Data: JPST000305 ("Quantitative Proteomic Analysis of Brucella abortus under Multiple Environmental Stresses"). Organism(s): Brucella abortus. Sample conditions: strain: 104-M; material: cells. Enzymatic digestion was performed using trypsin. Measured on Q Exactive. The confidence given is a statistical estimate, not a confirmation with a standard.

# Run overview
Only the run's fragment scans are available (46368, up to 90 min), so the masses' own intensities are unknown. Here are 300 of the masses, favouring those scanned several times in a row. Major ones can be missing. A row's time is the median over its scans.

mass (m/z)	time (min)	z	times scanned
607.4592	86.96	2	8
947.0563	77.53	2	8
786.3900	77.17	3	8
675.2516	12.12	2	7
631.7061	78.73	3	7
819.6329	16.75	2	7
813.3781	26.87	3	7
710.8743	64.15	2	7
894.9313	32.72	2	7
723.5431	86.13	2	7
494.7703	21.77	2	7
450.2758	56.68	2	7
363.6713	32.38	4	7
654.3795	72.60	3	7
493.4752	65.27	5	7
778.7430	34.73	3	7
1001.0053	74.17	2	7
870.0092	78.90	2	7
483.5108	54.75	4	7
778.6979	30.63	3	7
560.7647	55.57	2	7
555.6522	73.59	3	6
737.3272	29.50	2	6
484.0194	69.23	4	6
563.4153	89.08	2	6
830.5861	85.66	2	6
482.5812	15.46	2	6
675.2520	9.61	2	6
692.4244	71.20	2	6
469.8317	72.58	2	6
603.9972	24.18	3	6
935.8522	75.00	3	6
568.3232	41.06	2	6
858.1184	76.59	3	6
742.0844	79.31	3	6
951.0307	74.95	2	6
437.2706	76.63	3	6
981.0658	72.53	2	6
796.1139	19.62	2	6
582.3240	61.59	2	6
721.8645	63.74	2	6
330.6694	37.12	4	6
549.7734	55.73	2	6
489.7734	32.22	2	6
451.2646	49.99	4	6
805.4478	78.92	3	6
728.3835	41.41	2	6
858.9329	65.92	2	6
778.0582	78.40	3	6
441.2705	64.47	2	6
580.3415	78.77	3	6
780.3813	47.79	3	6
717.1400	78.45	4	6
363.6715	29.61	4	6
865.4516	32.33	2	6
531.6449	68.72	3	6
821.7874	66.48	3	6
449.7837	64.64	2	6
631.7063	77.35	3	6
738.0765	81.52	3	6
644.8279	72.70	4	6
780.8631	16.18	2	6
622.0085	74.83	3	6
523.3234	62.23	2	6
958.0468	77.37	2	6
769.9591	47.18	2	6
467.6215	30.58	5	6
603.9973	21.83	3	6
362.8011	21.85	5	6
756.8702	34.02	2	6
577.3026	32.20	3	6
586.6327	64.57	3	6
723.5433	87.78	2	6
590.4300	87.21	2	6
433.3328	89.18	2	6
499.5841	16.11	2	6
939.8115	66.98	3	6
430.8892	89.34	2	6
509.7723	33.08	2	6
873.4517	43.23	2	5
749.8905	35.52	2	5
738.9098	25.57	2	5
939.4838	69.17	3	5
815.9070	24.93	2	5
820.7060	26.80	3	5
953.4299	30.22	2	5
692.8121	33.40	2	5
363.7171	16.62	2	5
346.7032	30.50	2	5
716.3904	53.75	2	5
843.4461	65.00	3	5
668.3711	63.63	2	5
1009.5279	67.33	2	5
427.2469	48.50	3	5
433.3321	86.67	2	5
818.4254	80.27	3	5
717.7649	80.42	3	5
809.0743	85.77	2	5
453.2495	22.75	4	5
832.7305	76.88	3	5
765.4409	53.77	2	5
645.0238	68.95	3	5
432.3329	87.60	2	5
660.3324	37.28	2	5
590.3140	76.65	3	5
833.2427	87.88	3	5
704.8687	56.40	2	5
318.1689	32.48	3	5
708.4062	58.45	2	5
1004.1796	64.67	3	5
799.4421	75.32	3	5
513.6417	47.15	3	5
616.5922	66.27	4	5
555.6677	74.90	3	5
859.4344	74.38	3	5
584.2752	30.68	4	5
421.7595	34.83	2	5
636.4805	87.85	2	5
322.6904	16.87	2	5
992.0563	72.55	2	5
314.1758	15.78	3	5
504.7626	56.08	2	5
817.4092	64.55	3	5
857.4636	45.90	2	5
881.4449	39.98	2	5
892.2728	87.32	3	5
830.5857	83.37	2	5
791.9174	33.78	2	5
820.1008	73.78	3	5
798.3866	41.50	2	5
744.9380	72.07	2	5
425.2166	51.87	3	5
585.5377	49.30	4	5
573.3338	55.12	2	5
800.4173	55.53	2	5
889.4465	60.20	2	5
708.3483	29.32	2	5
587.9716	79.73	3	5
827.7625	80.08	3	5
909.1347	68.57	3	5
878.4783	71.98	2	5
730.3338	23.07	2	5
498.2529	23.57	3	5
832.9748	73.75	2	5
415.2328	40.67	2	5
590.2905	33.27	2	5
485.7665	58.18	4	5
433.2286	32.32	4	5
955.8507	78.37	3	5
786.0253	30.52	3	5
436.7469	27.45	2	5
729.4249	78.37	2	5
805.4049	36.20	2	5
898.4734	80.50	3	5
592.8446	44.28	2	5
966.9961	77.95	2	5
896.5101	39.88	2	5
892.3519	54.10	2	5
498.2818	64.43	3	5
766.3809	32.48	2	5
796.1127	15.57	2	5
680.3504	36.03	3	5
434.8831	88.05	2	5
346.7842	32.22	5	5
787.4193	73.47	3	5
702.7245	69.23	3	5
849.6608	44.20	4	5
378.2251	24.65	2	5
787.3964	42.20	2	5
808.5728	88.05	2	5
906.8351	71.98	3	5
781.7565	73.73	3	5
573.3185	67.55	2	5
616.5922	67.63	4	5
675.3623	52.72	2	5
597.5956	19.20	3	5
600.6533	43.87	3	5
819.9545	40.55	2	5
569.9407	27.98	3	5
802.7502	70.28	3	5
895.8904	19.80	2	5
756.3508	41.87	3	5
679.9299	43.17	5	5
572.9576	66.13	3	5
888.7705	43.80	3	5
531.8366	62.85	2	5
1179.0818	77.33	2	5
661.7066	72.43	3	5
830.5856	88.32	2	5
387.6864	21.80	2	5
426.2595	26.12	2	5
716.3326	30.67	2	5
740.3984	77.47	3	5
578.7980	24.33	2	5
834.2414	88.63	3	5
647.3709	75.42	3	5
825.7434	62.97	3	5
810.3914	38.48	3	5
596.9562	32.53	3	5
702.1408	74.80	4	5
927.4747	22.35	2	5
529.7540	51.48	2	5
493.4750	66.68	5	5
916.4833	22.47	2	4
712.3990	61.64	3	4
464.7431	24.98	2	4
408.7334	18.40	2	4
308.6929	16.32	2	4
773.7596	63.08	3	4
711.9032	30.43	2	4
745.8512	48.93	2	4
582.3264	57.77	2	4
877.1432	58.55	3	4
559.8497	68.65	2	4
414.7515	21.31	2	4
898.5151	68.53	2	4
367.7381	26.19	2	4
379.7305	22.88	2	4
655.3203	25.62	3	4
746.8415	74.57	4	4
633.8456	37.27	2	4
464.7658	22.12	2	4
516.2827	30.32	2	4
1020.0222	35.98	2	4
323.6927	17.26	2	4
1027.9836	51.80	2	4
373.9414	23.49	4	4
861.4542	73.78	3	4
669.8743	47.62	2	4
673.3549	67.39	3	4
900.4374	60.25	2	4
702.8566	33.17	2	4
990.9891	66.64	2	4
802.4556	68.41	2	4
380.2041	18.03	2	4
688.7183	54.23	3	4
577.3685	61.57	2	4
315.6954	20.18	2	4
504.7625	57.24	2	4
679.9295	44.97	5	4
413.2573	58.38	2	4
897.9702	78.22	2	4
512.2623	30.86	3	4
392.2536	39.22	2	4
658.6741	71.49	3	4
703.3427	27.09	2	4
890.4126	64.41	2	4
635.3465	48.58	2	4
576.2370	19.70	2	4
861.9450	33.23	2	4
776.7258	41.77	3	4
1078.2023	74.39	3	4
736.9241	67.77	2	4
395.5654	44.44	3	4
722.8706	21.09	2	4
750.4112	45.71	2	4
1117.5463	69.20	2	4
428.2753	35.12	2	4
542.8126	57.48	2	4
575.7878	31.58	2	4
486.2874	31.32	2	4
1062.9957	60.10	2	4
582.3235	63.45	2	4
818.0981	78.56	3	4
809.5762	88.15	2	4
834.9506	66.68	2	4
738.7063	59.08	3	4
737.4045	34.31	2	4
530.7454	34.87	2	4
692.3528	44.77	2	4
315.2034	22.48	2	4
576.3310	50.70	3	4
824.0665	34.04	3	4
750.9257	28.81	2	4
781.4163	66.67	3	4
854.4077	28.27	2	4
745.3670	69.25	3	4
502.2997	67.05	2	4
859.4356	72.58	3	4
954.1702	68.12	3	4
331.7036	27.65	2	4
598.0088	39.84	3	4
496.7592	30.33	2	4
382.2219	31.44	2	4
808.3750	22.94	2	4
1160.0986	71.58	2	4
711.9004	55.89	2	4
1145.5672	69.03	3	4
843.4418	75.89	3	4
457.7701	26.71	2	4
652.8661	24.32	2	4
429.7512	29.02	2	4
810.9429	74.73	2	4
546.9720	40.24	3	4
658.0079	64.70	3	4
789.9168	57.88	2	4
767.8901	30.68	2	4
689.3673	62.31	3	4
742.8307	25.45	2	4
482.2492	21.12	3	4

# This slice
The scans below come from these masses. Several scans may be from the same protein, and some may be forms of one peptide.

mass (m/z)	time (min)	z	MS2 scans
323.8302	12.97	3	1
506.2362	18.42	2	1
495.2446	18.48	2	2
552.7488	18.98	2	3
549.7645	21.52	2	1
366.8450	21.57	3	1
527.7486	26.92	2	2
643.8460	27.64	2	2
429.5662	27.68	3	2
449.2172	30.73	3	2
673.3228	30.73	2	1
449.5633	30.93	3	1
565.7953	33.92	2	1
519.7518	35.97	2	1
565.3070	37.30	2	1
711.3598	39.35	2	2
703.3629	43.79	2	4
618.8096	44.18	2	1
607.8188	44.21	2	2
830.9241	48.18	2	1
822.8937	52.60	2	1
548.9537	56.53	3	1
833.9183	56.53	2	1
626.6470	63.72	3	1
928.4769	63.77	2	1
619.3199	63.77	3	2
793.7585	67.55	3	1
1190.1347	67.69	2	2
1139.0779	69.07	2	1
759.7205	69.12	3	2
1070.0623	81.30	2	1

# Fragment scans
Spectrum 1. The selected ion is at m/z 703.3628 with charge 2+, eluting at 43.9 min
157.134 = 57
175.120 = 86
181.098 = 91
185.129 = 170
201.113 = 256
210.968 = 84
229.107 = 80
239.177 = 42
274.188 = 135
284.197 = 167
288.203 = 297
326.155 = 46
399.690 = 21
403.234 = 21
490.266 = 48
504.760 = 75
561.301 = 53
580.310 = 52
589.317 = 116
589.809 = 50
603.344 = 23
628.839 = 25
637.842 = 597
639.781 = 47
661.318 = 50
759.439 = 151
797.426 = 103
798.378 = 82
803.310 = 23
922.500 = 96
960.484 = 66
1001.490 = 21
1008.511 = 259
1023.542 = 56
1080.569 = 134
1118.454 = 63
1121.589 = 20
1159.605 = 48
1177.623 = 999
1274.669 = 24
Ions assigned:
- 175.120: y1 +R
- 274.188: y2 +V
- 403.234: y3 +E
- 759.439: y7
- 922.500: y8 +Y
- 1023.542: y9 +T
- 1080.569: y10 +G
- 1177.623: y11 +P
- 589.317: y11^2
- 1274.669: y12 +P
- 637.842: y12^2
- 326.155: b3 +MPP
- 1159.605: y11-18
- 580.310: y11-18^2
- 628.839: y12-18^2
Call: MPPGTYGTVVEVR (very strong)
Protein: DNA-directed RNA polymerase subunit beta (rpoB, Q57CP8)
Probably co-isolated: ALVLPIHAEGAGEK, 2+, precursor 702.90. Ions: b2 185.129, b3 284.197, y7 661.318, y8 798.378, y10 1008.511

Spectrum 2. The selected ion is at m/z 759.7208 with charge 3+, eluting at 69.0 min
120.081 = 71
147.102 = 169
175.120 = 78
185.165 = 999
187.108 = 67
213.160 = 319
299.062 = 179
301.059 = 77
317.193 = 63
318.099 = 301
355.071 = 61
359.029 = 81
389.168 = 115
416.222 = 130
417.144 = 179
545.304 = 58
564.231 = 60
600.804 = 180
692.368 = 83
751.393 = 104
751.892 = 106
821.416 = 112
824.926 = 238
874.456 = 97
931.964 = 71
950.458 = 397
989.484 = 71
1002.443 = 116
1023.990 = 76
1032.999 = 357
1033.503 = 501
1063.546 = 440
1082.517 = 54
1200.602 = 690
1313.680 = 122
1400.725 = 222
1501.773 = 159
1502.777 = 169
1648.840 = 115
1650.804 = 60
Ions assigned:
- 175.120: y1 +R
- 317.193: y3 +AA
- 545.304: y5 +EV
- 692.368: y6 +F
- 821.416: y7 +E
- 950.458: y8 +E
- 1063.546: y9 +I
- 1200.602: y10 +H
- 600.804: y10^2
- 1313.680: y11 +I
- 1400.725: y12 +S
- 1501.773: y13 +T
- 751.393: y13^2
- 1648.840: y14 +F
- 824.926: y14^2
- 874.456: y15^2 +V
- 931.964: y16^2 +D
- 989.484: y17^2 +D
- 1032.999: y18^2 +S
- 1082.517: y19^2 +V
- 213.160: b2 +IV
- 1023.990: y18-18^2
- 185.165: a2
- 187.108: int. VS
- 120.081: F immonium
- 751.892: y13^2 isotope
- 1033.503: y18^2 isotope
- 1502.777: y13 isotope
Call: IVSDDVFTSIHIEEFEVAAR (very strong)
Protein: DNA-directed RNA polymerase subunit beta (rpoB, Q57CP8)

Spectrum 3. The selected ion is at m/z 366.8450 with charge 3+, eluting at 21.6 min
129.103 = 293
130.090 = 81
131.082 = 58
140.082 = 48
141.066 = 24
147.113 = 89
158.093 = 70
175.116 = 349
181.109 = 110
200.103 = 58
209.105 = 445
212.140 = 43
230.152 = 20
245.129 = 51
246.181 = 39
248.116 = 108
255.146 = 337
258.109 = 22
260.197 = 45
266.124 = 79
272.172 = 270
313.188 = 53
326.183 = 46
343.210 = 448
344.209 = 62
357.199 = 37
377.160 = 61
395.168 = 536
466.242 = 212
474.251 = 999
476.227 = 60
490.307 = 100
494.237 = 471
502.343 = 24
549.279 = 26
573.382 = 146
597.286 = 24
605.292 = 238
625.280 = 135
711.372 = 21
Ions assigned:
- 272.172: y2 +PR
- 343.210: y3 +A
- 474.251: y4 +M
- 605.292: y5 +M
- 209.105: b2 +HA
- 266.124: b3 +G
- 395.168: b4 +E
- 494.237: b5 +V
- 625.280: b6 +M
- 158.093: y1-17
- 255.146: y2-17
- 326.183: y3-17
- 248.116: b3-18
- 377.160: b4-18
- 476.227: b5-18
- 181.109: a2
- 466.242: a5
- 597.286: a6
- 258.109: int. AGE
Call: HAGEVMMAPR (very strong)
Protein: DNA-directed RNA polymerase subunit beta (rpoB, Q57CP8)

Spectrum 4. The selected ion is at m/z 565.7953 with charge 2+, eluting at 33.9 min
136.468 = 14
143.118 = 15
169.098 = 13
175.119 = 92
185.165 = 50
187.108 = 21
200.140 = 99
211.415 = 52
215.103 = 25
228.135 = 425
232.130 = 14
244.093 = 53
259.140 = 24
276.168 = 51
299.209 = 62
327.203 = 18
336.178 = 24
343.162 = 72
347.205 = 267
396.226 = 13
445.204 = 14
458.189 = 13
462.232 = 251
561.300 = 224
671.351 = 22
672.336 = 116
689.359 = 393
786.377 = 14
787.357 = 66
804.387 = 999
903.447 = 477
Ions assigned:
- 175.119: y1 +R
- 276.168: y2 +T
- 347.205: y3 +A
- 462.232: y4 +D
- 561.300: y5 +V
- 689.359: y6 +Q
- 804.387: y7 +D
- 903.447: y8 +V
- 228.135: b3 +GGI
- 327.203: b4 +V
- 259.140: y2-17
- 445.204: y4-17
- 671.351: y6-18
- 672.336: y6-17
- 336.178: y6-18^2
- 786.377: y7-18
- 787.357: y7-17
- 200.140: a3
- 299.209: a4
- 187.108: int. VD-28
- 215.103: int. VD
- 244.093: int. DQ
- 343.162: int. VDQ
- 458.189: int. DQVD
Call: GGIVDQVDATR (very strong)
Protein: DNA-directed RNA polymerase subunit beta (rpoB, Q57CP8)

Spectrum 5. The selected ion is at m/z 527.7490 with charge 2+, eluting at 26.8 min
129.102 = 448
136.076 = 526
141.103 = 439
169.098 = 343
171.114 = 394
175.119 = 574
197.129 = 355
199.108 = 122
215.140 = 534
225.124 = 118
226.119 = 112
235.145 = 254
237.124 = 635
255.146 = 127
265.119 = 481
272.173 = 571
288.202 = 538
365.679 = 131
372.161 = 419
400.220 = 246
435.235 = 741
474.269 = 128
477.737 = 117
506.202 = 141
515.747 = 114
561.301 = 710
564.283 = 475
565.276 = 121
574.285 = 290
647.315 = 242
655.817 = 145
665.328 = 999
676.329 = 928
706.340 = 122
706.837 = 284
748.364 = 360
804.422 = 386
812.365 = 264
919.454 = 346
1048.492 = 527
Ions assigned:
- 175.119: y1 +R
- 272.173: y2 +P
- 435.235: y3 +Y
- 564.283: y4 +E
- 665.328: y5 +T
- 812.365: y6 +M(ox)
- 255.146: y2-17
- 647.315: y5-18
- 748.364: y6-64
- 225.124: b2-18
- 372.161: b3-18
- 215.140: a2
- 136.076: Y immonium
Call: ELM(ox)TEYPR (very strong)
Protein: DNA-directed RNA polymerase subunit beta (rpoB, Q57CP8)

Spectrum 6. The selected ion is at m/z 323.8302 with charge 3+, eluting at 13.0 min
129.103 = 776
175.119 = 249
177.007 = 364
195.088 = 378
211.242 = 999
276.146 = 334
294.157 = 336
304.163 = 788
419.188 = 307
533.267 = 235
Ions assigned:
- 175.119: y1 +R
- 304.163: y2 +E
- 419.188: y3 +D
- 195.088: b2 +HG
- 294.157: b3 +V
- 276.146: b5^2 +EK
Call: HGVEKDER (very strong)
Protein: DNA-directed RNA polymerase subunit beta (rpoB, Q57CP8)

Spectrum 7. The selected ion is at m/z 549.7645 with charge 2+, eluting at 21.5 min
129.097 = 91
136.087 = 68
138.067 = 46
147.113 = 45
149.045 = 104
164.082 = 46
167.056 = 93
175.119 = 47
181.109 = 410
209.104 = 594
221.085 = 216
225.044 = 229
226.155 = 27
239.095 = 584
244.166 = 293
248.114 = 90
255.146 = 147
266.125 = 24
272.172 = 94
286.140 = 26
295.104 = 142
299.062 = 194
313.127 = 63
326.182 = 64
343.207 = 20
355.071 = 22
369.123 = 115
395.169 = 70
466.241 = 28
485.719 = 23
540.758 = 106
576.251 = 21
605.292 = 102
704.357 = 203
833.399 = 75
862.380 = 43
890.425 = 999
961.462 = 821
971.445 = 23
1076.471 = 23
Same neutral mass as scan 3, in a different charge state and at about the same time. Recurring here: scan 3's b2, b3, b4, y2, y3 and y5.
Ions assigned:
- 175.119: y1 +R
- 272.172: y2 +P
- 343.207: y3 +A
- 605.292: y5 +MM
- 704.357: y6 +V
- 833.399: y7 +E
- 890.425: y8 +G
- 961.462: y9 +A
- 209.104: b2 +HA
- 266.125: b3 +G
- 395.169: b4 +E
- 255.146: y2-17
- 326.182: y3-17
- 248.114: b3-18
- 181.109: a2
- 540.758: parent-18^2
- 286.140: int. GEV
Call: HAGEVMMAPR (very strong)
Protein: DNA-directed RNA polymerase subunit beta (rpoB, Q57CP8)

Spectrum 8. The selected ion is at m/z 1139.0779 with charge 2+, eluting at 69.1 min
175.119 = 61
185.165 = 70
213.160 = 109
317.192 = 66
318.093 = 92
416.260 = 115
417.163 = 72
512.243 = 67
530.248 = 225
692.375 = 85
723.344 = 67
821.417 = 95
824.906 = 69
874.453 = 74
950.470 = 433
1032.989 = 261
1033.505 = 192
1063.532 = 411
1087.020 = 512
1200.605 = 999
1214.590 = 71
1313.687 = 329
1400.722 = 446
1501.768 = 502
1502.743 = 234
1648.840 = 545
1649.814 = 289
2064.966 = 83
Same neutral mass as scan 2, in a different charge state and at about the same time. Recurring here: that scan's y9, y10, y11, y12, y13, y14, y15^2 and y18^2.
Ions assigned:
- 175.119: y1 +R
- 317.192: y3 +AA
- 416.260: y4 +V
- 692.375: y6 +FE
- 821.417: y7 +E
- 950.470: y8 +E
- 1063.532: y9 +I
- 1200.605: y10 +H
- 1313.687: y11 +I
- 1400.722: y12 +S
- 1501.768: y13 +T
- 1648.840: y14 +F
- 874.453: y15^2 +V
- 2064.966: y18 +SDD
- 1032.989: y18^2
- 213.160: b2 +IV
- 530.248: b5 +SDD
- 1214.590: b11
- 512.243: b5-18
- 185.165: a2
- 318.093: int. SDD
- 417.163: int. VSDD
Call: IVSDDVFTSIHIEEFEVAAR (very strong)
Protein: DNA-directed RNA polymerase subunit beta (rpoB, Q57CP8)

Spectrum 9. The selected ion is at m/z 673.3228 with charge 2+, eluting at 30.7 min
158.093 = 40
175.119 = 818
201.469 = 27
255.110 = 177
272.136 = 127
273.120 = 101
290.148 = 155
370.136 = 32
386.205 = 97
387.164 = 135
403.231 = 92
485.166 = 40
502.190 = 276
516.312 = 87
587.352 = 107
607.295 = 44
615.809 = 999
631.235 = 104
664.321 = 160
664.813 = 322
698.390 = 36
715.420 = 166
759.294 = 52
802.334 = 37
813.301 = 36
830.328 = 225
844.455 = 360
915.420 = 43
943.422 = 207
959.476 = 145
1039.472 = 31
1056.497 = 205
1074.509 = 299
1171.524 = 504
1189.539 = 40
Ions assigned:
- 175.119: y1 +R
- 290.148: y2 +D
- 403.231: y3 +L
- 516.312: y4 +I
- 587.352: y5 +A
- 844.455: y7 +EQ
- 959.476: y8 +D
- 1074.509: y9 +D
- 615.809: y10^2 +R
- 272.136: b2 +DR
- 387.164: b3 +D
- 502.190: b4 +D
- 631.235: b5 +E
- 759.294: b6 +Q
- 830.328: b7 +A
- 943.422: b8 +I
- 1056.497: b9 +L
- 1171.524: b10 +D
- 158.093: y1-17
- 273.120: y2-17
- 386.205: y3-17
- 698.390: y6-17
- 607.295: y10-17^2
- 255.110: b2-17
- 370.136: b3-17
- 485.166: b4-17
- 813.301: b7-17
- 1039.472: b9-17
- 802.334: a7
- 915.420: a8
- 664.321: parent-18^2
- 664.813: parent-17^2
Call: DRDDEQAILDR (very strong)
Protein: DNA-directed RNA polymerase subunit beta (rpoB, Q57CP8)

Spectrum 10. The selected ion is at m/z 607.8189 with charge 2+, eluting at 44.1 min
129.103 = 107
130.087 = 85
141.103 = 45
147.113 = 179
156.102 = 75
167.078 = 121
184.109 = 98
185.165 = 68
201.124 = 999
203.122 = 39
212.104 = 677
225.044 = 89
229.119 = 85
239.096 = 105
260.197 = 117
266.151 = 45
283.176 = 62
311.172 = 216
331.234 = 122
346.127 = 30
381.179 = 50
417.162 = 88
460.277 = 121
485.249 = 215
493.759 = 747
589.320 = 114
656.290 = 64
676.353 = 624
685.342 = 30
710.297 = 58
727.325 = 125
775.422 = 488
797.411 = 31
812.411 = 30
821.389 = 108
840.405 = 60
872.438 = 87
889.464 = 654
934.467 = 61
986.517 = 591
Ions assigned:
- 147.113: y1 +K
- 260.197: y2 +L
- 331.234: y3 +A
- 460.277: y4 +E
- 589.320: y5 +E
- 676.353: y6 +S
- 775.422: y7 +V
- 889.464: y8 +N
- 986.517: y9 +P
- 493.759: y9^2
- 229.119: b2 +DI
- 129.103: y1-18
- 130.087: y1-17
- 872.438: y8-17
- 485.249: y9-17^2
- 201.124: a2
- 184.109: int. PN-28
- 212.104: int. PN
- 311.172: int. PNV
- 346.127: int. SEE
- 417.162: int. SEEA
- 656.290: int. PNVSEE
Call: DIPNVSEEALK (very strong)
Protein: DNA-directed RNA polymerase subunit beta (rpoB, Q57CP8)

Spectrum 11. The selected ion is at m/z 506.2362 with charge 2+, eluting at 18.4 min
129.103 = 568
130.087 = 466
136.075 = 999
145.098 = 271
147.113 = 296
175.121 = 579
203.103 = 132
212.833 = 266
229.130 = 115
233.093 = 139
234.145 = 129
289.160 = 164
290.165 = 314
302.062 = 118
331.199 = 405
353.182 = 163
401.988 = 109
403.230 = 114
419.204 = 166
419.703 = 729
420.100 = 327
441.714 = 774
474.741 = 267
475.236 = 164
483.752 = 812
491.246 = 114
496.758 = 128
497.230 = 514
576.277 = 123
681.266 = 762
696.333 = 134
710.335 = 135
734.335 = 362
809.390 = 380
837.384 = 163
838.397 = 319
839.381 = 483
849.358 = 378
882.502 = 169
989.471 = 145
Ions assigned:
- 147.113: y1 +K
- 234.145: y2 +S
- 331.199: y3 +P
- 710.335: y6 +E(na)LD
- 839.381: y7 +E
- 681.266: b6
- 129.103: y1-18
- 130.087: y1-17
- 145.098: a2
- 497.230: parent-18^2
Call: ATEELDPSK plus a sodium ion in place of a proton (+21.982 Da), site not determined (strong)
Protein: DNA-directed RNA polymerase subunit beta (rpoB, Q57CP8)

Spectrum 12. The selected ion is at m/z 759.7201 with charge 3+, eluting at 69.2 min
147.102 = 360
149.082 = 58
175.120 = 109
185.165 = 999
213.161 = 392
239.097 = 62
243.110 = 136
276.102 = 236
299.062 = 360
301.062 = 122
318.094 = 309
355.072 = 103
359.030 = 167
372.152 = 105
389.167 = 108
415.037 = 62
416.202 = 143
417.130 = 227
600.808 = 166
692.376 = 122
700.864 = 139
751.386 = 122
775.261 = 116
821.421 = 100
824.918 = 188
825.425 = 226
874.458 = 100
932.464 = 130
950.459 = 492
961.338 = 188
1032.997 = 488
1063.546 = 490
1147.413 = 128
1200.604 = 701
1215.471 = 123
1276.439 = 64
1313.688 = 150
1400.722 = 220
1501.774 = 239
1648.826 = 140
The same precursor as scan 2 and at about the same time. The peaks in common include scan 2's y11, y12, y13, y13^2, y14, y14^2, y15^2 and y18^2.
Ions assigned:
- 175.120: y1 +R
- 692.376: y6
- 821.421: y7 +E
- 950.459: y8 +E
- 1063.546: y9 +I
- 1200.604: y10 +H
- 600.808: y10^2
- 1313.688: y11 +I
- 1400.722: y12 +S
- 700.864: y12^2
- 1501.774: y13 +T
- 751.386: y13^2
- 1648.826: y14 +F
- 824.918: y14^2
- 874.458: y15^2 +V
- 1032.997: y18^2 +SDD
- 213.161: b2 +IV
- 185.165: a2
- 318.094: int. SDD
- 825.425: y14^2 isotope
Call: IVSDDVFTSIHIEEFEVAAR (very strong)
Protein: DNA-directed RNA polymerase subunit beta (rpoB, Q57CP8)

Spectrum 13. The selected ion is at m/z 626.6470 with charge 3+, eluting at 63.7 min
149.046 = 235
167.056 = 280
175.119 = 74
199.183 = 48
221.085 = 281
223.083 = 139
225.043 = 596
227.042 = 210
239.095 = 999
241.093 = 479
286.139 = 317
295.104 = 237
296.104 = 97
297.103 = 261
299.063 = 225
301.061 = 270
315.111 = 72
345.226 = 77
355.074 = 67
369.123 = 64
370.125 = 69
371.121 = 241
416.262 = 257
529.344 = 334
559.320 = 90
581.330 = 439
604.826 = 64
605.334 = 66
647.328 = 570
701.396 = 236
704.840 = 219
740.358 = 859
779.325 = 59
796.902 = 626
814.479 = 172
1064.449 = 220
Ions assigned:
- 175.119: y1 +R
- 345.226: y3 +LG
- 416.262: y4 +A
- 529.344: y5 +L
- 701.396: y7 +GD
- 814.479: y8 +L
- 647.328: y13^2
- 704.840: y14^2 +D
- 740.358: y15^2 +A
- 796.902: y16^2 +I
- 286.139: b3 +GDI
- 1064.449: b11
Call: GDIIADGPSTDLGDLALGR + a sodium ion in place of a proton (+21.982 Da) (site open) (strong)
Protein: DNA-directed RNA polymerase subunit beta (rpoB, Q57CP8)

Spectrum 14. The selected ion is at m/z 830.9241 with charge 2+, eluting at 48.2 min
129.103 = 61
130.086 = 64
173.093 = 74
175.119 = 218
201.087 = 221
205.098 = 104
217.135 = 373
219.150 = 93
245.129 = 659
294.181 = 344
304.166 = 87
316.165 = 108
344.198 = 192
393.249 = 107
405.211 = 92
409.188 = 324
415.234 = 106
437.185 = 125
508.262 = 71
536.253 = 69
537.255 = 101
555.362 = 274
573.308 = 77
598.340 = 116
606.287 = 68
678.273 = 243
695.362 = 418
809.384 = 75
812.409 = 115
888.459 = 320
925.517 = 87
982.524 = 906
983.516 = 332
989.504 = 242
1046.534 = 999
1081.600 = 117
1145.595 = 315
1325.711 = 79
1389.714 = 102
Ions assigned:
- 175.119: y1 +R
- 555.362: y5
- 888.459: y8 +GM(ox)E
- 989.504: y9 +T
- 1046.534: y10 +G
- 1145.595: y11 +V
- 573.308: y11^2
- 1389.714: y13 +PF
- 695.362: y13^2
- 201.087: b2 +AE
- 982.524: y10-64
- 1081.600: y11-64
- 173.093: a2
- 304.166: int. FVG
- 316.165: int. APF
- 344.198: int. PFV
- 405.211: int. FVGT
- 415.234: int. APFV
Call: AEAPFVGTGM(ox)EPIVAR (very strong)
Protein: DNA-directed RNA polymerase subunit beta (rpoB, Q57CP8)

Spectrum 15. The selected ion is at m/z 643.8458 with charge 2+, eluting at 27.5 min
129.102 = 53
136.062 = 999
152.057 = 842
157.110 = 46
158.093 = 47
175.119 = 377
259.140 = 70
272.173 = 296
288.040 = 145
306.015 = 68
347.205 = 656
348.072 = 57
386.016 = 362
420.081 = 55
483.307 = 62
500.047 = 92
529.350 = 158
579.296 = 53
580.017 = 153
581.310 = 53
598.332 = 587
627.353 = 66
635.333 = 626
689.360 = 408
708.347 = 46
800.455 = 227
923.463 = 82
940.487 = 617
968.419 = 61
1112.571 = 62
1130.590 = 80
Relative to scan 4, the neutral mass is about 156.10 Da heavier. Shared peaks include that scan's y1, y3 and y6. Moved by the same mass: that scan's b4 to 483.307 (b5 here).
Ions assigned:
- 175.119: y1 +R
- 347.205: y3 +AT
- 689.360: y6 +QVD
- 1130.590: y11
- 483.307: b5
- 598.332: b6 +D
- 940.487: b9 +QVD
- 1112.571: b11 +AT
- 157.110: y1-18
- 158.093: y1-17
- 259.140: y2-17
- 581.310: b6-17
- 923.463: b9-17
- 635.333: parent-17^2
Call: RGGIVDQVDATR (strong)
Protein: DNA-directed RNA polymerase subunit beta (rpoB, Q57CP8)

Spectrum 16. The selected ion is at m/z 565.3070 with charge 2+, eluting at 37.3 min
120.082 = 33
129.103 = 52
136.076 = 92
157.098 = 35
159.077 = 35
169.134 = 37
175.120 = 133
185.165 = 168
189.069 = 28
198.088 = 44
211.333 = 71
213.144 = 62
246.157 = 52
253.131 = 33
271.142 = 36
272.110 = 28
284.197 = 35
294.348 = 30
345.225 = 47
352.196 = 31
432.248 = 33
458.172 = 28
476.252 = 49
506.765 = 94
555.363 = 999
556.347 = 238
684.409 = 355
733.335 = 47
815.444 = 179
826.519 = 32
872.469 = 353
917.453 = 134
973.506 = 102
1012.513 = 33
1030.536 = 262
Ions assigned:
- 175.120: y1 +R
- 246.157: y2 +A
- 345.225: y3 +V
- 555.363: y5 +PI
- 684.409: y6 +E
- 815.444: y7 +M
- 872.469: y8 +G
- 973.506: y9 +T
- 1030.536: y10 +G
- 157.098: b2 +VG
- 1012.513: y10-18
- 506.765: y10-18^2
- 129.103: a2
- 159.077: int. GT
- 189.069: int. GM
- 284.197: int. IVA
Call: VGTGMEPIVAR (very strong)
Protein: DNA-directed RNA polymerase subunit beta (rpoB, Q57CP8)

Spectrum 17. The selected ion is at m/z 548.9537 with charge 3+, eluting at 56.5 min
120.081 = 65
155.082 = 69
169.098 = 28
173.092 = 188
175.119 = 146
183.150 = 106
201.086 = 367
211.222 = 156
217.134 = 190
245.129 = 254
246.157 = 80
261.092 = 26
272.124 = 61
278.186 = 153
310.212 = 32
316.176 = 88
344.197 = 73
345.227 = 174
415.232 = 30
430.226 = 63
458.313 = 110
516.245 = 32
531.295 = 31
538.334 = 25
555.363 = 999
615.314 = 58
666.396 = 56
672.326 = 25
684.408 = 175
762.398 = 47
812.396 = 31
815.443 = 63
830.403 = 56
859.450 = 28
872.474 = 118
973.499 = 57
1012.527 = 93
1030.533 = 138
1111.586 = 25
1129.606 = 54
Compared with scan 14, the neutral mass is about 15.99 Da lighter. The peaks in common include scan 14's b2, y1 and y5. Shifted by that mass: scan 14's y8 to 872.474, y9 to 973.499, y10 to 1030.533, y11 to 1129.606.
Ions assigned:
- 175.119: y1 +R
- 246.157: y2 +A
- 345.227: y3 +V
- 458.313: y4 +I
- 555.363: y5 +P
- 278.186: y5^2
- 684.408: y6 +E
- 815.443: y7 +M
- 872.474: y8 +G
- 973.499: y9 +T
- 1030.533: y10 +G
- 1129.606: y11 +V
- 201.086: b2 +AE
- 272.124: b3 +A
- 516.245: b5 +PF
- 615.314: b6 +V
- 672.326: b7 +G
- 830.403: b9 +TG
- 538.334: y5-17
- 666.396: y6-18
- 1012.527: y10-18
- 1111.586: y11-18
- 812.396: b9-18
- 173.092: a2
- 169.098: int. AP
- 217.134: int. PF-28
- 245.129: int. PF
- 261.092: int. ME
- 310.212: int. PIV
- 344.197: int. PFV
- 415.232: int. APFV
- 120.081: F immonium
Call: AEAPFVGTGMEPIVAR (very strong)
Protein: DNA-directed RNA polymerase subunit beta (rpoB, Q57CP8)

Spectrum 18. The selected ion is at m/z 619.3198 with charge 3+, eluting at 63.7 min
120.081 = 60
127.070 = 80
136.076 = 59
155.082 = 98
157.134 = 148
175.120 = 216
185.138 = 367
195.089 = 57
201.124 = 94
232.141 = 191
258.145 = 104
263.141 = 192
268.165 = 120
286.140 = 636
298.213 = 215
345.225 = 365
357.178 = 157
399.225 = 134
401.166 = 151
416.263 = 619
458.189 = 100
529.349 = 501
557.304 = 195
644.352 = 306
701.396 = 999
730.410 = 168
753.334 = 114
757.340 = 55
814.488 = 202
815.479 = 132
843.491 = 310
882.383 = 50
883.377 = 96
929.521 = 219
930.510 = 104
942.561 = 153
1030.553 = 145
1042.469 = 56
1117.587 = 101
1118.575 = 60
Relative to scan 13, the neutral mass is about 21.98 Da lighter. The peaks in common include scan 13's b3, y1, y3, y4, y5, y7 and y8. Moved by the same mass: scan 13's b11 to 1042.469.
Ions assigned:
- 175.120: y1 +R
- 232.141: y2 +G
- 345.225: y3 +L
- 416.263: y4 +A
- 529.349: y5 +L
- 701.396: y7 +GD
- 814.488: y8 +L
- 929.521: y9 +D
- 1030.553: y10 +T
- 1117.587: y11 +S
- 286.140: b3 +GDI
- 399.225: b4 +I
- 1042.469: b11
- 258.145: a3
- 155.082: int. GP
- 298.213: int. IIA
- 357.178: int. IADG
- 401.166: int. PSTD
Call: GDIIADGPSTDLGDLALGR (very strong)
Protein: DNA-directed RNA polymerase subunit beta (rpoB, Q57CP8)

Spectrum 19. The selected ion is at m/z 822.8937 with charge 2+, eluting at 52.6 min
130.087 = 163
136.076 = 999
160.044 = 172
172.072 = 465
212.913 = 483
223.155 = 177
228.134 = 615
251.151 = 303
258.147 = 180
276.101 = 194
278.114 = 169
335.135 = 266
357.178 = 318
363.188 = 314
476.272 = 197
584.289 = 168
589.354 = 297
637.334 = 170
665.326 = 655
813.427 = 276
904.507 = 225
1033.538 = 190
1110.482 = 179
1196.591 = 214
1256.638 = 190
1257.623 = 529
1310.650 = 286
Ions assigned:
- 363.188: y3 +SEK
- 476.272: y4 +L
- 589.354: y5 +L
- 904.507: y8 +DSI
- 1033.538: y9 +E
- 1196.591: y10 +Y
- 1310.650: y11 +N
- 172.072: b2 +NG
- 335.135: b3 +Y
- 130.087: y1-17
- 258.147: y2-18
- 278.114: int. YN
- 136.076: Y immonium
Call: NGYNYEDSILLSEK (very strong)
Protein: DNA-directed RNA polymerase subunit beta (rpoB, Q57CP8)

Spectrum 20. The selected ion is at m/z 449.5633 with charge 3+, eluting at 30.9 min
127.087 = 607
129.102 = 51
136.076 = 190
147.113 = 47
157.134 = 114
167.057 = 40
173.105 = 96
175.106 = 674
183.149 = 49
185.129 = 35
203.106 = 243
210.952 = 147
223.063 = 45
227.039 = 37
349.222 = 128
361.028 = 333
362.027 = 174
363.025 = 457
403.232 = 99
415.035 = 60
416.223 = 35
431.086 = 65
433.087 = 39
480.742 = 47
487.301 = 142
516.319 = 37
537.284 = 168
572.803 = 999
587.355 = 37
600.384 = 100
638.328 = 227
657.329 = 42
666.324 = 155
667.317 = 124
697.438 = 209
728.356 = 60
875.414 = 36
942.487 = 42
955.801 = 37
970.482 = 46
Ions assigned:
- 416.223: y6^2
- 480.742: y7^2 +E
- 537.284: y8^2 +I
- 572.803: y9^2 +A
- 638.328: y10^2 +M
- 657.329: y5-18
Call: AMAIEREEIER (very strong)
Protein: DNA-directed RNA polymerase subunit beta (rpoB, Q57CP8)

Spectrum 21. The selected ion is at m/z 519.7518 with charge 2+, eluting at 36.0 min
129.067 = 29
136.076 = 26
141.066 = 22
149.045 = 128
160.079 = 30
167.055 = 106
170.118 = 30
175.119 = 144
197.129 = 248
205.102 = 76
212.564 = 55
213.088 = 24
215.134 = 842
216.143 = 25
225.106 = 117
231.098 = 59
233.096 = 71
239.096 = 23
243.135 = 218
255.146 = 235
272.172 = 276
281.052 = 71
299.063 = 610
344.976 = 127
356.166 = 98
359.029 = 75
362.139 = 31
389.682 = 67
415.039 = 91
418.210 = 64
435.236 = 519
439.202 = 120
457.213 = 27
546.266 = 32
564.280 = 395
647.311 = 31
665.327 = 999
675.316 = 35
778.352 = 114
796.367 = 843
Relative to scan 5, this peptide measures about 15.99 Da lighter. Shared peaks include scan 5's y1, y2, y3, y4 and y5. Shifted by that mass: that scan's y6 to 796.367.
Ions assigned:
- 175.119: y1 +R
- 272.172: y2 +P
- 435.236: y3 +Y
- 564.280: y4 +E
- 665.327: y5 +T
- 796.367: y6 +M
- 243.135: b2 +EL
- 255.146: y2-17
- 418.210: y3-17
- 546.266: y4-18
- 647.311: y5-18
- 778.352: y6-18
- 389.682: y6-18^2
- 356.166: b3-18
- 457.213: b4-18
- 205.102: int. MT-28
- 213.088: int. TE-18
- 231.098: int. TE
- 233.096: int. MT
- 362.139: int. MTE
- 136.076: Y immonium
Call: ELMTEYPR (very strong)
Protein: DNA-directed RNA polymerase subunit beta (rpoB, Q57CP8)

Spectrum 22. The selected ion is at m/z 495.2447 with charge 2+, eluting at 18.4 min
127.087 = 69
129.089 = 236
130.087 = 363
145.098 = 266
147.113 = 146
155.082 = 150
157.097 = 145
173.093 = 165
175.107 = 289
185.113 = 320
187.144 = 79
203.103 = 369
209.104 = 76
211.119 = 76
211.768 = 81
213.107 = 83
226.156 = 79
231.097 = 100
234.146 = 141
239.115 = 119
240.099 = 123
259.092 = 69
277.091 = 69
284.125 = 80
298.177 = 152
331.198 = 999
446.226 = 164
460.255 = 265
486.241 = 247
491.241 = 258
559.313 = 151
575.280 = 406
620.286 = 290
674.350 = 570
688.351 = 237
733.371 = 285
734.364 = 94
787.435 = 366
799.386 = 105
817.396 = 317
Compared with scan 11, this peptide measures about 21.98 Da lighter. The peaks in common include that scan's y1, y2 and y3. Moved by the same mass: that scan's y6 to 688.351, y7 to 817.396.
Ions assigned:
- 147.113: y1 +K
- 234.146: y2 +S
- 331.198: y3 +P
- 446.226: y4 +D
- 559.313: y5 +L
- 688.351: y6 +E
- 817.396: y7 +E
- 173.093: b2 +AT
- 130.087: y1-17
- 799.386: y7-18
- 155.082: b2-18
- 284.125: b3-18
- 145.098: a2
- 486.241: parent-18^2
- 203.103: int. TE-28
- 231.097: int. TE
- 259.092: int. EE
Call: ATEELDPSK (very strong)
Protein: DNA-directed RNA polymerase subunit beta (rpoB, Q57CP8)

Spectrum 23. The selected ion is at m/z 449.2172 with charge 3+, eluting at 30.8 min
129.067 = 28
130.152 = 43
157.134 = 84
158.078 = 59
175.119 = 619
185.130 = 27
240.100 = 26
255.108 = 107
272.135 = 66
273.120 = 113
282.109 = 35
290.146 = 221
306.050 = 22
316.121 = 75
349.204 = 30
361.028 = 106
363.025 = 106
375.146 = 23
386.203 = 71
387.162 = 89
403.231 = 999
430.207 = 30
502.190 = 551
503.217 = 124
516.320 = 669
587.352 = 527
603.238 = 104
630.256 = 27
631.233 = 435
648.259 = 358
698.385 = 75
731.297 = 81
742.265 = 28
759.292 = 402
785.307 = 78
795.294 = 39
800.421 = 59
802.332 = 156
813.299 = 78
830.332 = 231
The same neutral mass as scan 9, at another charge and at about the same time. Recurring here: that scan's b5, b6, b7, y1, y2, y3, y4 and y5.
Ions assigned:
- 175.119: y1 +R
- 290.146: y2 +D
- 403.231: y3 +L
- 516.320: y4 +I
- 587.352: y5 +A
- 272.135: b2 +DR
- 387.162: b3 +D
- 502.190: b4 +D
- 631.233: b5 +E
- 316.121: b5^2
- 759.292: b6 +Q
- 830.332: b7 +A
- 273.120: y2-17
- 386.203: y3-17
- 698.385: y6-17
- 349.204: y6-18^2
- 255.108: b2-17
- 742.265: b6-17
- 813.299: b7-17
- 603.238: a5
- 731.297: a6
- 802.332: a7
- 157.134: int. AI-28
- 185.130: int. AI
Call: DRDDEQAILDR (very strong)
Protein: DNA-directed RNA polymerase subunit beta (rpoB, Q57CP8)

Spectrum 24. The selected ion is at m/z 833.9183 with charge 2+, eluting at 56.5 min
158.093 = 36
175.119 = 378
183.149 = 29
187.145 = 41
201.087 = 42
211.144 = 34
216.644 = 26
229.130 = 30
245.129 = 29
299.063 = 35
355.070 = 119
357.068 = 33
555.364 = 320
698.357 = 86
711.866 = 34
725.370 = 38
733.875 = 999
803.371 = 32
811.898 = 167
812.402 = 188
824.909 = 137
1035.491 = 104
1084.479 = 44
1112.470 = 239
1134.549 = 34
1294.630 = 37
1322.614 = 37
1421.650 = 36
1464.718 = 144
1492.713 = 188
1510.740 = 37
Ions assigned:
- 175.119: y1 +R
- 555.364: y5
- 698.357: y13^2
- 733.875: y14^2 +A
- 201.087: b2 +AE
- 1112.470: b11
- 1322.614: b13 +PI
- 1492.713: b15 +VA
- 158.093: y1-17
- 229.130: y2-17
- 1035.491: y10-17
- 1134.549: y11-17
- 812.402: b9-18
- 1084.479: a11
- 1464.718: a15
- 824.909: parent-18^2
- 183.149: int. PI-28
- 211.144: int. PI
- 245.129: int. PF
Call: AEAPFVGTGMEPIVAR and a sodium ion in place of a proton (+21.982 Da), position not fixed by the fragments (weak)
Protein: DNA-directed RNA polymerase subunit beta (rpoB, Q57CP8), if the peptide is right

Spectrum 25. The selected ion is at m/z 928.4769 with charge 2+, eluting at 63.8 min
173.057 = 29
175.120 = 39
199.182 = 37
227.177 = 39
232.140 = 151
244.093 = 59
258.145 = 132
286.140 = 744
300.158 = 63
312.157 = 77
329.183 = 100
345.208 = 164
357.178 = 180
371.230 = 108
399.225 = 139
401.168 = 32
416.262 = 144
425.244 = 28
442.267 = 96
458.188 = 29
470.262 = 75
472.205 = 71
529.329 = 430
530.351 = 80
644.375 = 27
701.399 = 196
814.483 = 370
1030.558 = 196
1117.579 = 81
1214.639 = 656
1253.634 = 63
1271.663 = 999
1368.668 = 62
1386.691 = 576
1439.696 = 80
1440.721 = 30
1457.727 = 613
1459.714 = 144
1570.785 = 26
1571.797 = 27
The same neutral mass as scan 18, in a different charge state and at about the same time. Shared peaks include that scan's b4, y1, y2, y4, y7, y8, y10 and y11.
Ions assigned:
- 175.120: y1 +R
- 232.140: y2 +G
- 416.262: y4 +AL
- 644.375: y6 +DL
- 701.399: y7 +G
- 814.483: y8 +L
- 1030.558: y10 +TD
- 1117.579: y11 +S
- 1214.639: y12 +P
- 1271.663: y13 +G
- 1386.691: y14 +D
- 1457.727: y15 +A
- 173.057: b2 +GD
- 286.140: b3 +I
- 399.225: b4 +I
- 470.262: b5 +A
- 1368.668: y14-18
- 258.145: a3
- 371.230: a4
- 442.267: a5
- 199.182: int. II-28
- 227.177: int. II
- 244.093: int. ADG
- 300.158: int. IAD
- 357.178: int. IADG
- 401.168: int. PSTD
Call: GDIIADGPSTDLGDLALGR (very strong)
Protein: DNA-directed RNA polymerase subunit beta (rpoB, Q57CP8)

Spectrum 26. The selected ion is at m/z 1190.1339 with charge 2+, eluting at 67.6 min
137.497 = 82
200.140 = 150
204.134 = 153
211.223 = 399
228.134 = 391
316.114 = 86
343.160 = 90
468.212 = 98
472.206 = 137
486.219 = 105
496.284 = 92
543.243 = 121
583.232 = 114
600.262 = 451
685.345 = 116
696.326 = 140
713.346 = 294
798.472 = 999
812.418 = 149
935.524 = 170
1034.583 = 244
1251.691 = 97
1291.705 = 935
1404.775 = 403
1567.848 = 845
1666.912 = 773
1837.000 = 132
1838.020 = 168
Ions assigned:
- 204.134: y2 +GK
- 798.472: y8
- 935.524: y9 +H
- 1034.583: y10 +V
- 1291.705: y13 +GAE
- 1404.775: y14 +I
- 1567.848: y15 +Y
- 1666.912: y16 +V
- 1837.000: y18 +GI
- 228.134: b2 +NL
- 343.160: b3 +D
- 472.206: b4 +E
- 543.243: b5 +A
- 600.262: b6 +G
- 713.346: b7 +I
- 812.418: b8 +V
- 583.232: b6-17
- 696.326: b7-17
- 200.140: a2
- 316.114: int. DEA
Call: NLDEAGIVYIGAEVHPGDILVGK (very strong)
Protein: DNA-directed RNA polymerase subunit beta (rpoB, Q57CP8)

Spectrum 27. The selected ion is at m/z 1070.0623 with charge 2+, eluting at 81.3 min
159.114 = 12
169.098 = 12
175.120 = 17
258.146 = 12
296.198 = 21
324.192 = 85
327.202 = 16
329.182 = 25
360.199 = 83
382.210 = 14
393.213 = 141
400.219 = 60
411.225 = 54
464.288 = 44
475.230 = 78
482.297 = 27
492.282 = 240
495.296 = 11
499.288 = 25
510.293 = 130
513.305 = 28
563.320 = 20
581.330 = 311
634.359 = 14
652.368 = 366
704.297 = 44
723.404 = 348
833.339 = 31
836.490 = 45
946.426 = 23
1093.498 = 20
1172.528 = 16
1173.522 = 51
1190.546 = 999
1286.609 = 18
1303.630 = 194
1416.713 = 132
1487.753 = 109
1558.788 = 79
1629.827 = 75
Ions assigned:
- 175.120: y1 +R
- 360.199: y3 +AN
- 475.230: y4 +D
- 704.297: y6 +ND
- 833.339: y7 +E
- 946.426: y8 +L
- 1093.498: y9 +F
- 1190.546: y10 +P
- 1303.630: y11 +I
- 1416.713: y12 +L
- 1487.753: y13 +A
- 1558.788: y14 +A
- 1629.827: y15 +A
- 324.192: b3 +(pyro)-QLV
- 411.225: b4 +S
- 510.293: b5 +V
- 581.330: b6 +A
- 652.368: b7 +A
- 723.404: b8 +A
- 836.490: b9 +L
- 1172.528: y10-18
- 1173.522: y10-17
- 1286.609: y11-17
- 393.213: b4-18
- 492.282: b5-18
- 563.320: b6-18
- 634.359: b7-18
- 296.198: a3
- 482.297: a5
- 258.146: int. SVA
- 327.202: int. AAAL
- 329.182: int. SVAA
Call: (pyro)-QLVSVAAALIPFLENDDANR (very strong)
Protein: DNA-directed RNA polymerase subunit beta (rpoB, Q57CP8)

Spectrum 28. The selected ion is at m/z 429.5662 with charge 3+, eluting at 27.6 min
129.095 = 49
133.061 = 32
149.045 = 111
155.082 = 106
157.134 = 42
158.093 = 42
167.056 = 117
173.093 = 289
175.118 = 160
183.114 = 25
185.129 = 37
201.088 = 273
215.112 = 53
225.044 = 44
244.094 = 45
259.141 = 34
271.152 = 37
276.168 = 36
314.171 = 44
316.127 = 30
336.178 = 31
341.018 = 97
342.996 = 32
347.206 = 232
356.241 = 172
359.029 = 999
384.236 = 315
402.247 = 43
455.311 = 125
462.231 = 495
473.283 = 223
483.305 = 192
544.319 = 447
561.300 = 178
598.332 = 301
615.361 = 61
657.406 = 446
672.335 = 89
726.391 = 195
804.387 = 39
Same neutral mass as scan 15, at another charge and at about the same time. The peaks in common include scan 15's b5, b6, y1 and y3.
Ions assigned:
- 175.118: y1 +R
- 276.168: y2 +T
- 347.206: y3 +A
- 462.231: y4 +D
- 561.300: y5 +V
- 804.387: y7 +DQ
- 271.152: b3 +RGG
- 384.236: b4 +I
- 483.305: b5 +V
- 598.332: b6 +D
- 726.391: b7 +Q
- 158.093: y1-17
- 259.141: y2-17
- 672.335: y6-17
- 336.178: y6-18^2
- 356.241: a4
- 455.311: a5
Call: RGGIVDQVDATR (very strong)
Protein: DNA-directed RNA polymerase subunit beta (rpoB, Q57CP8)

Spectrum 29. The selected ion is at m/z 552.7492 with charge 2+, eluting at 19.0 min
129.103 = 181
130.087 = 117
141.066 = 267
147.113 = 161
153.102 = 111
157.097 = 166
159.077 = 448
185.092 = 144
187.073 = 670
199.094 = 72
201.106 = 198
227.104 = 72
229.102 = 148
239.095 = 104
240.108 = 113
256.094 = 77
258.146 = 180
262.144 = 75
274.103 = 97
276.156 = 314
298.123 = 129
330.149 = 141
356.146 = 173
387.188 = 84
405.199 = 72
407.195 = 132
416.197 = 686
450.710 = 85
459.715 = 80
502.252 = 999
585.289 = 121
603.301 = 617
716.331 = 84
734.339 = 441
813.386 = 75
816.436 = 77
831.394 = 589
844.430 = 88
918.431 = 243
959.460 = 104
Ions assigned:
- 147.113: y1 +K
- 276.156: y2 +E
- 405.199: y3 +E
- 502.252: y4 +P
- 603.301: y5 +T
- 734.339: y6 +M
- 831.394: y7 +P
- 416.197: y7^2
- 918.431: y8 +S
- 459.715: y8^2
- 187.073: b2 +GE
- 274.103: b3 +S
- 129.103: y1-18
- 130.087: y1-17
- 258.146: y2-18
- 387.188: y3-18
- 585.289: y5-18
- 716.331: y6-18
- 813.386: y7-18
- 407.195: y7-18^2
- 450.710: y8-18^2
- 256.094: b3-18
- 159.077: a2
- 157.097: int. SP-28
- 185.092: int. SP
- 201.106: int. PM-28
- 227.104: int. PE
- 229.102: int. PM
- 330.149: int. PMT
- 356.146: int. PEE
Call: GESPMTPEEK (very strong)
Protein: DNA-directed RNA polymerase subunit beta (rpoB, Q57CP8)

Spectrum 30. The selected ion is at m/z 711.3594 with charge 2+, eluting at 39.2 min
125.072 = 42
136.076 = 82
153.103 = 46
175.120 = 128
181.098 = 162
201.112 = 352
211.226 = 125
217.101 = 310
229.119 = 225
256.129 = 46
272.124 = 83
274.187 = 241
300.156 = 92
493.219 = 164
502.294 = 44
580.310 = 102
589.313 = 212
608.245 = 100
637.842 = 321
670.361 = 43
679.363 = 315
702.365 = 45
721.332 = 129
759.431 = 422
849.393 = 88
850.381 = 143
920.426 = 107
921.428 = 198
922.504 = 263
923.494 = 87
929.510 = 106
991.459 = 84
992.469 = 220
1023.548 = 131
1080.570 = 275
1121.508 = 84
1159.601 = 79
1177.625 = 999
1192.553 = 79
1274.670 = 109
Compared with scan 1, the neutral mass is about 15.99 Da heavier. Shared peaks include that scan's y7, y8, y9, y10, y11, y11^2, y12 and y12^2.
Ions assigned:
- 175.120: y1 +R
- 274.187: y2 +V
- 502.294: y4 +VE
- 759.431: y7 +GTV
- 922.504: y8 +Y
- 1023.548: y9 +T
- 1080.570: y10 +G
- 1177.625: y11 +P
- 589.313: y11^2
- 1274.670: y12 +P
- 637.842: y12^2
- 920.426: b9
- 1159.601: y11-18
- 580.310: y11-18^2
- 181.098: b2-64
- 217.101: a2
- 679.363: parent-64^2
- 702.365: parent-18^2
- 229.119: int. VE
- 256.129: int. PGT
- 136.076: Y immonium
Call: M(ox)PPGTYGTVVEVR (very strong)
Protein: DNA-directed RNA polymerase subunit beta (rpoB, Q57CP8)

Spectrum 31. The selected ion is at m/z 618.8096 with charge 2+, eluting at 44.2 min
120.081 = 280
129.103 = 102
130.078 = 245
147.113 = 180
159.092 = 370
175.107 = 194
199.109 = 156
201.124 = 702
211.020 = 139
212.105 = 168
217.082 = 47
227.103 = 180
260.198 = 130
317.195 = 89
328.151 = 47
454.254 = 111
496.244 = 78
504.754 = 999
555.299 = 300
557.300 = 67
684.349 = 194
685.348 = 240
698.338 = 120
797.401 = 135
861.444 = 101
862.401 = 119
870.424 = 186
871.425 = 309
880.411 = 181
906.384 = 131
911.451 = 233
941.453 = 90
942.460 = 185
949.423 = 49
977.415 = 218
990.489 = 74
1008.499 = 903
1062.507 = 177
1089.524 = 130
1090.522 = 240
Compared with scan 10, this peptide measures about 21.98 Da heavier. Shared peaks include that scan's y1 and y2. Moved by the same mass, divided by the ion's charge: scan 10's y6 to 698.338, y7 to 797.401, y8 to 911.451, y9 to 1008.499, y9^2 to 504.754.
Ions assigned:
- 147.113: y1 +K
- 260.198: y2 +L
- 698.338: y6
- 797.401: y7 +V
- 911.451: y8 +N
- 1008.499: y9 +P
- 504.754: y9^2
- 906.384: b8
- 977.415: b9 +A
- 1090.522: b10 +L
- 129.103: y1-18
- 990.489: y9-18
- 496.244: y9-17^2
- 201.124: a2
- 949.423: a9
- 1062.507: a10
- 212.105: int. PN
Call: DIPNVSEEALK with a sodium ion in place of a proton (+21.982 Da); the site is not settled (strong)
Protein: DNA-directed RNA polymerase subunit beta (rpoB, Q57CP8)

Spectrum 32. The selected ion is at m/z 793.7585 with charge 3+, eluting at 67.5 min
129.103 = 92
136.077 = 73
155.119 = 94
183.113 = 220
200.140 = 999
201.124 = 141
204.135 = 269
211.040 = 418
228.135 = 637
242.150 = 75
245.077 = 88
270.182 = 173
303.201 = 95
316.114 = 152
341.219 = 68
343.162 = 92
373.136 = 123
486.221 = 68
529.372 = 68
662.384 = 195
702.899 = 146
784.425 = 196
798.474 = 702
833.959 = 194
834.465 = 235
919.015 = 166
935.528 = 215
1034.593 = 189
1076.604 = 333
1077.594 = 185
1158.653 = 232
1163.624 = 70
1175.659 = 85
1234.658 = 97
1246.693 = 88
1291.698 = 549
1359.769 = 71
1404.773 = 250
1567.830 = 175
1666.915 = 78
The same neutral mass as scan 26, in a different charge state and at about the same time. Shared peaks include scan 26's y2, y8, y9, y10, y13, y14, y15 and y16.
Ions assigned:
- 204.135: y2 +GK
- 303.201: y3 +V
- 529.372: y5 +IL
- 798.474: y8 +PGD
- 935.528: y9 +H
- 1034.593: y10 +V
- 1163.624: y11 +E
- 1234.658: y12 +A
- 1291.698: y13 +G
- 1404.773: y14 +I
- 702.899: y14^2
- 1567.830: y15 +Y
- 784.425: y15^2
- 1666.915: y16 +V
- 833.959: y16^2
- 919.015: y18^2 +GI
- 228.135: b2 +NL
- 343.162: b3 +D
- 129.103: y1-18
- 200.140: a2
- 242.150: int. AGI
- 245.077: int. DE
- 270.182: int. GIV
- 316.114: int. DEA
- 373.136: int. DEAG
- 136.077: Y immonium
- 834.465: y16^2 isotope
Call: NLDEAGIVYIGAEVHPGDILVGK (very strong)
Protein: DNA-directed RNA polymerase subunit beta (rpoB, Q57CP8)
Probably co-isolated: QVLAVAETLPVFATK, 2+, precursor 793.96. Ions: b3 341.219, y6 662.384, y11 1175.659, y12 1246.693

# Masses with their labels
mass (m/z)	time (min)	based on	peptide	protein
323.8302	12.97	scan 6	HGVEKDER	rpoB
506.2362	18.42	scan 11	ATEELDPSK with a sodium ion in place of a proton (+21.982 Da); the site is not settled	rpoB
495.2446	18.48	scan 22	ATEELDPSK	rpoB
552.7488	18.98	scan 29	GESPMTPEEK	rpoB
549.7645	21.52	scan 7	HAGEVMMAPR	rpoB
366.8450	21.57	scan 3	HAGEVMMAPR	rpoB
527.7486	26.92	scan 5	ELM(ox)TEYPR	rpoB
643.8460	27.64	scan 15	RGGIVDQVDATR	rpoB
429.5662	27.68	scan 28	RGGIVDQVDATR	rpoB
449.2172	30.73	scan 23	DRDDEQAILDR	rpoB
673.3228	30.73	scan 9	DRDDEQAILDR	rpoB
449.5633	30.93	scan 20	AMAIEREEIER	rpoB
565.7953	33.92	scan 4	GGIVDQVDATR	rpoB
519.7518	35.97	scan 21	ELMTEYPR	rpoB
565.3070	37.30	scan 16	VGTGMEPIVAR	rpoB
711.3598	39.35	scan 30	M(ox)PPGTYGTVVEVR	rpoB
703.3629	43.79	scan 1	MPPGTYGTVVEVR	rpoB
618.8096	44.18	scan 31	DIPNVSEEALK + a sodium ion in place of a proton (+21.982 Da) (site open)	rpoB
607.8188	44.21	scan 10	DIPNVSEEALK	rpoB
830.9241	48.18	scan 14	AEAPFVGTGM(ox)EPIVAR	rpoB
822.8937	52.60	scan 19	NGYNYEDSILLSEK	rpoB
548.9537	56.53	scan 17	AEAPFVGTGMEPIVAR	rpoB
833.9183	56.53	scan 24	AEAPFVGTGMEPIVAR plus a sodium ion in place of a proton (+21.982 Da), site not determined (only a guess)	rpoB, if the peptide is right
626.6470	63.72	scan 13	GDIIADGPSTDLGDLALGR and a sodium ion in place of a proton (+21.982 Da), position not fixed by the fragments	rpoB
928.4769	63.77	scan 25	GDIIADGPSTDLGDLALGR	rpoB
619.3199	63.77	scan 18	GDIIADGPSTDLGDLALGR	rpoB
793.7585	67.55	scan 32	NLDEAGIVYIGAEVHPGDILVGK	rpoB
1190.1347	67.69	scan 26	NLDEAGIVYIGAEVHPGDILVGK	rpoB
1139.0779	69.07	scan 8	IVSDDVFTSIHIEEFEVAAR	rpoB
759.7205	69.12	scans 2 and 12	IVSDDVFTSIHIEEFEVAAR	rpoB
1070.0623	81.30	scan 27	(pyro)-QLVSVAAALIPFLENDDANR	rpoB

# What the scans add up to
- Scans 1, 2, 3, 4, 5, 6, 7, 8, 9, 10, 11, 12, 13, 14, 15, 16, 17, 18, 19, 20, 21, 22, 23, 25, 26, 27, 28, 29, 30, 31 and 32: 18 peptides of DNA-directed RNA polymerase subunit beta (rpoB, Q57CP8). These scans cover residues 648-657, 669-688, 705-720, 730-741, 746-754, 789-807, 817-850, 862-895, 900-909, 929-941, 946-964, 968-978 and 1009-1016 of its 1377 residues. Scan 24 may belong here too.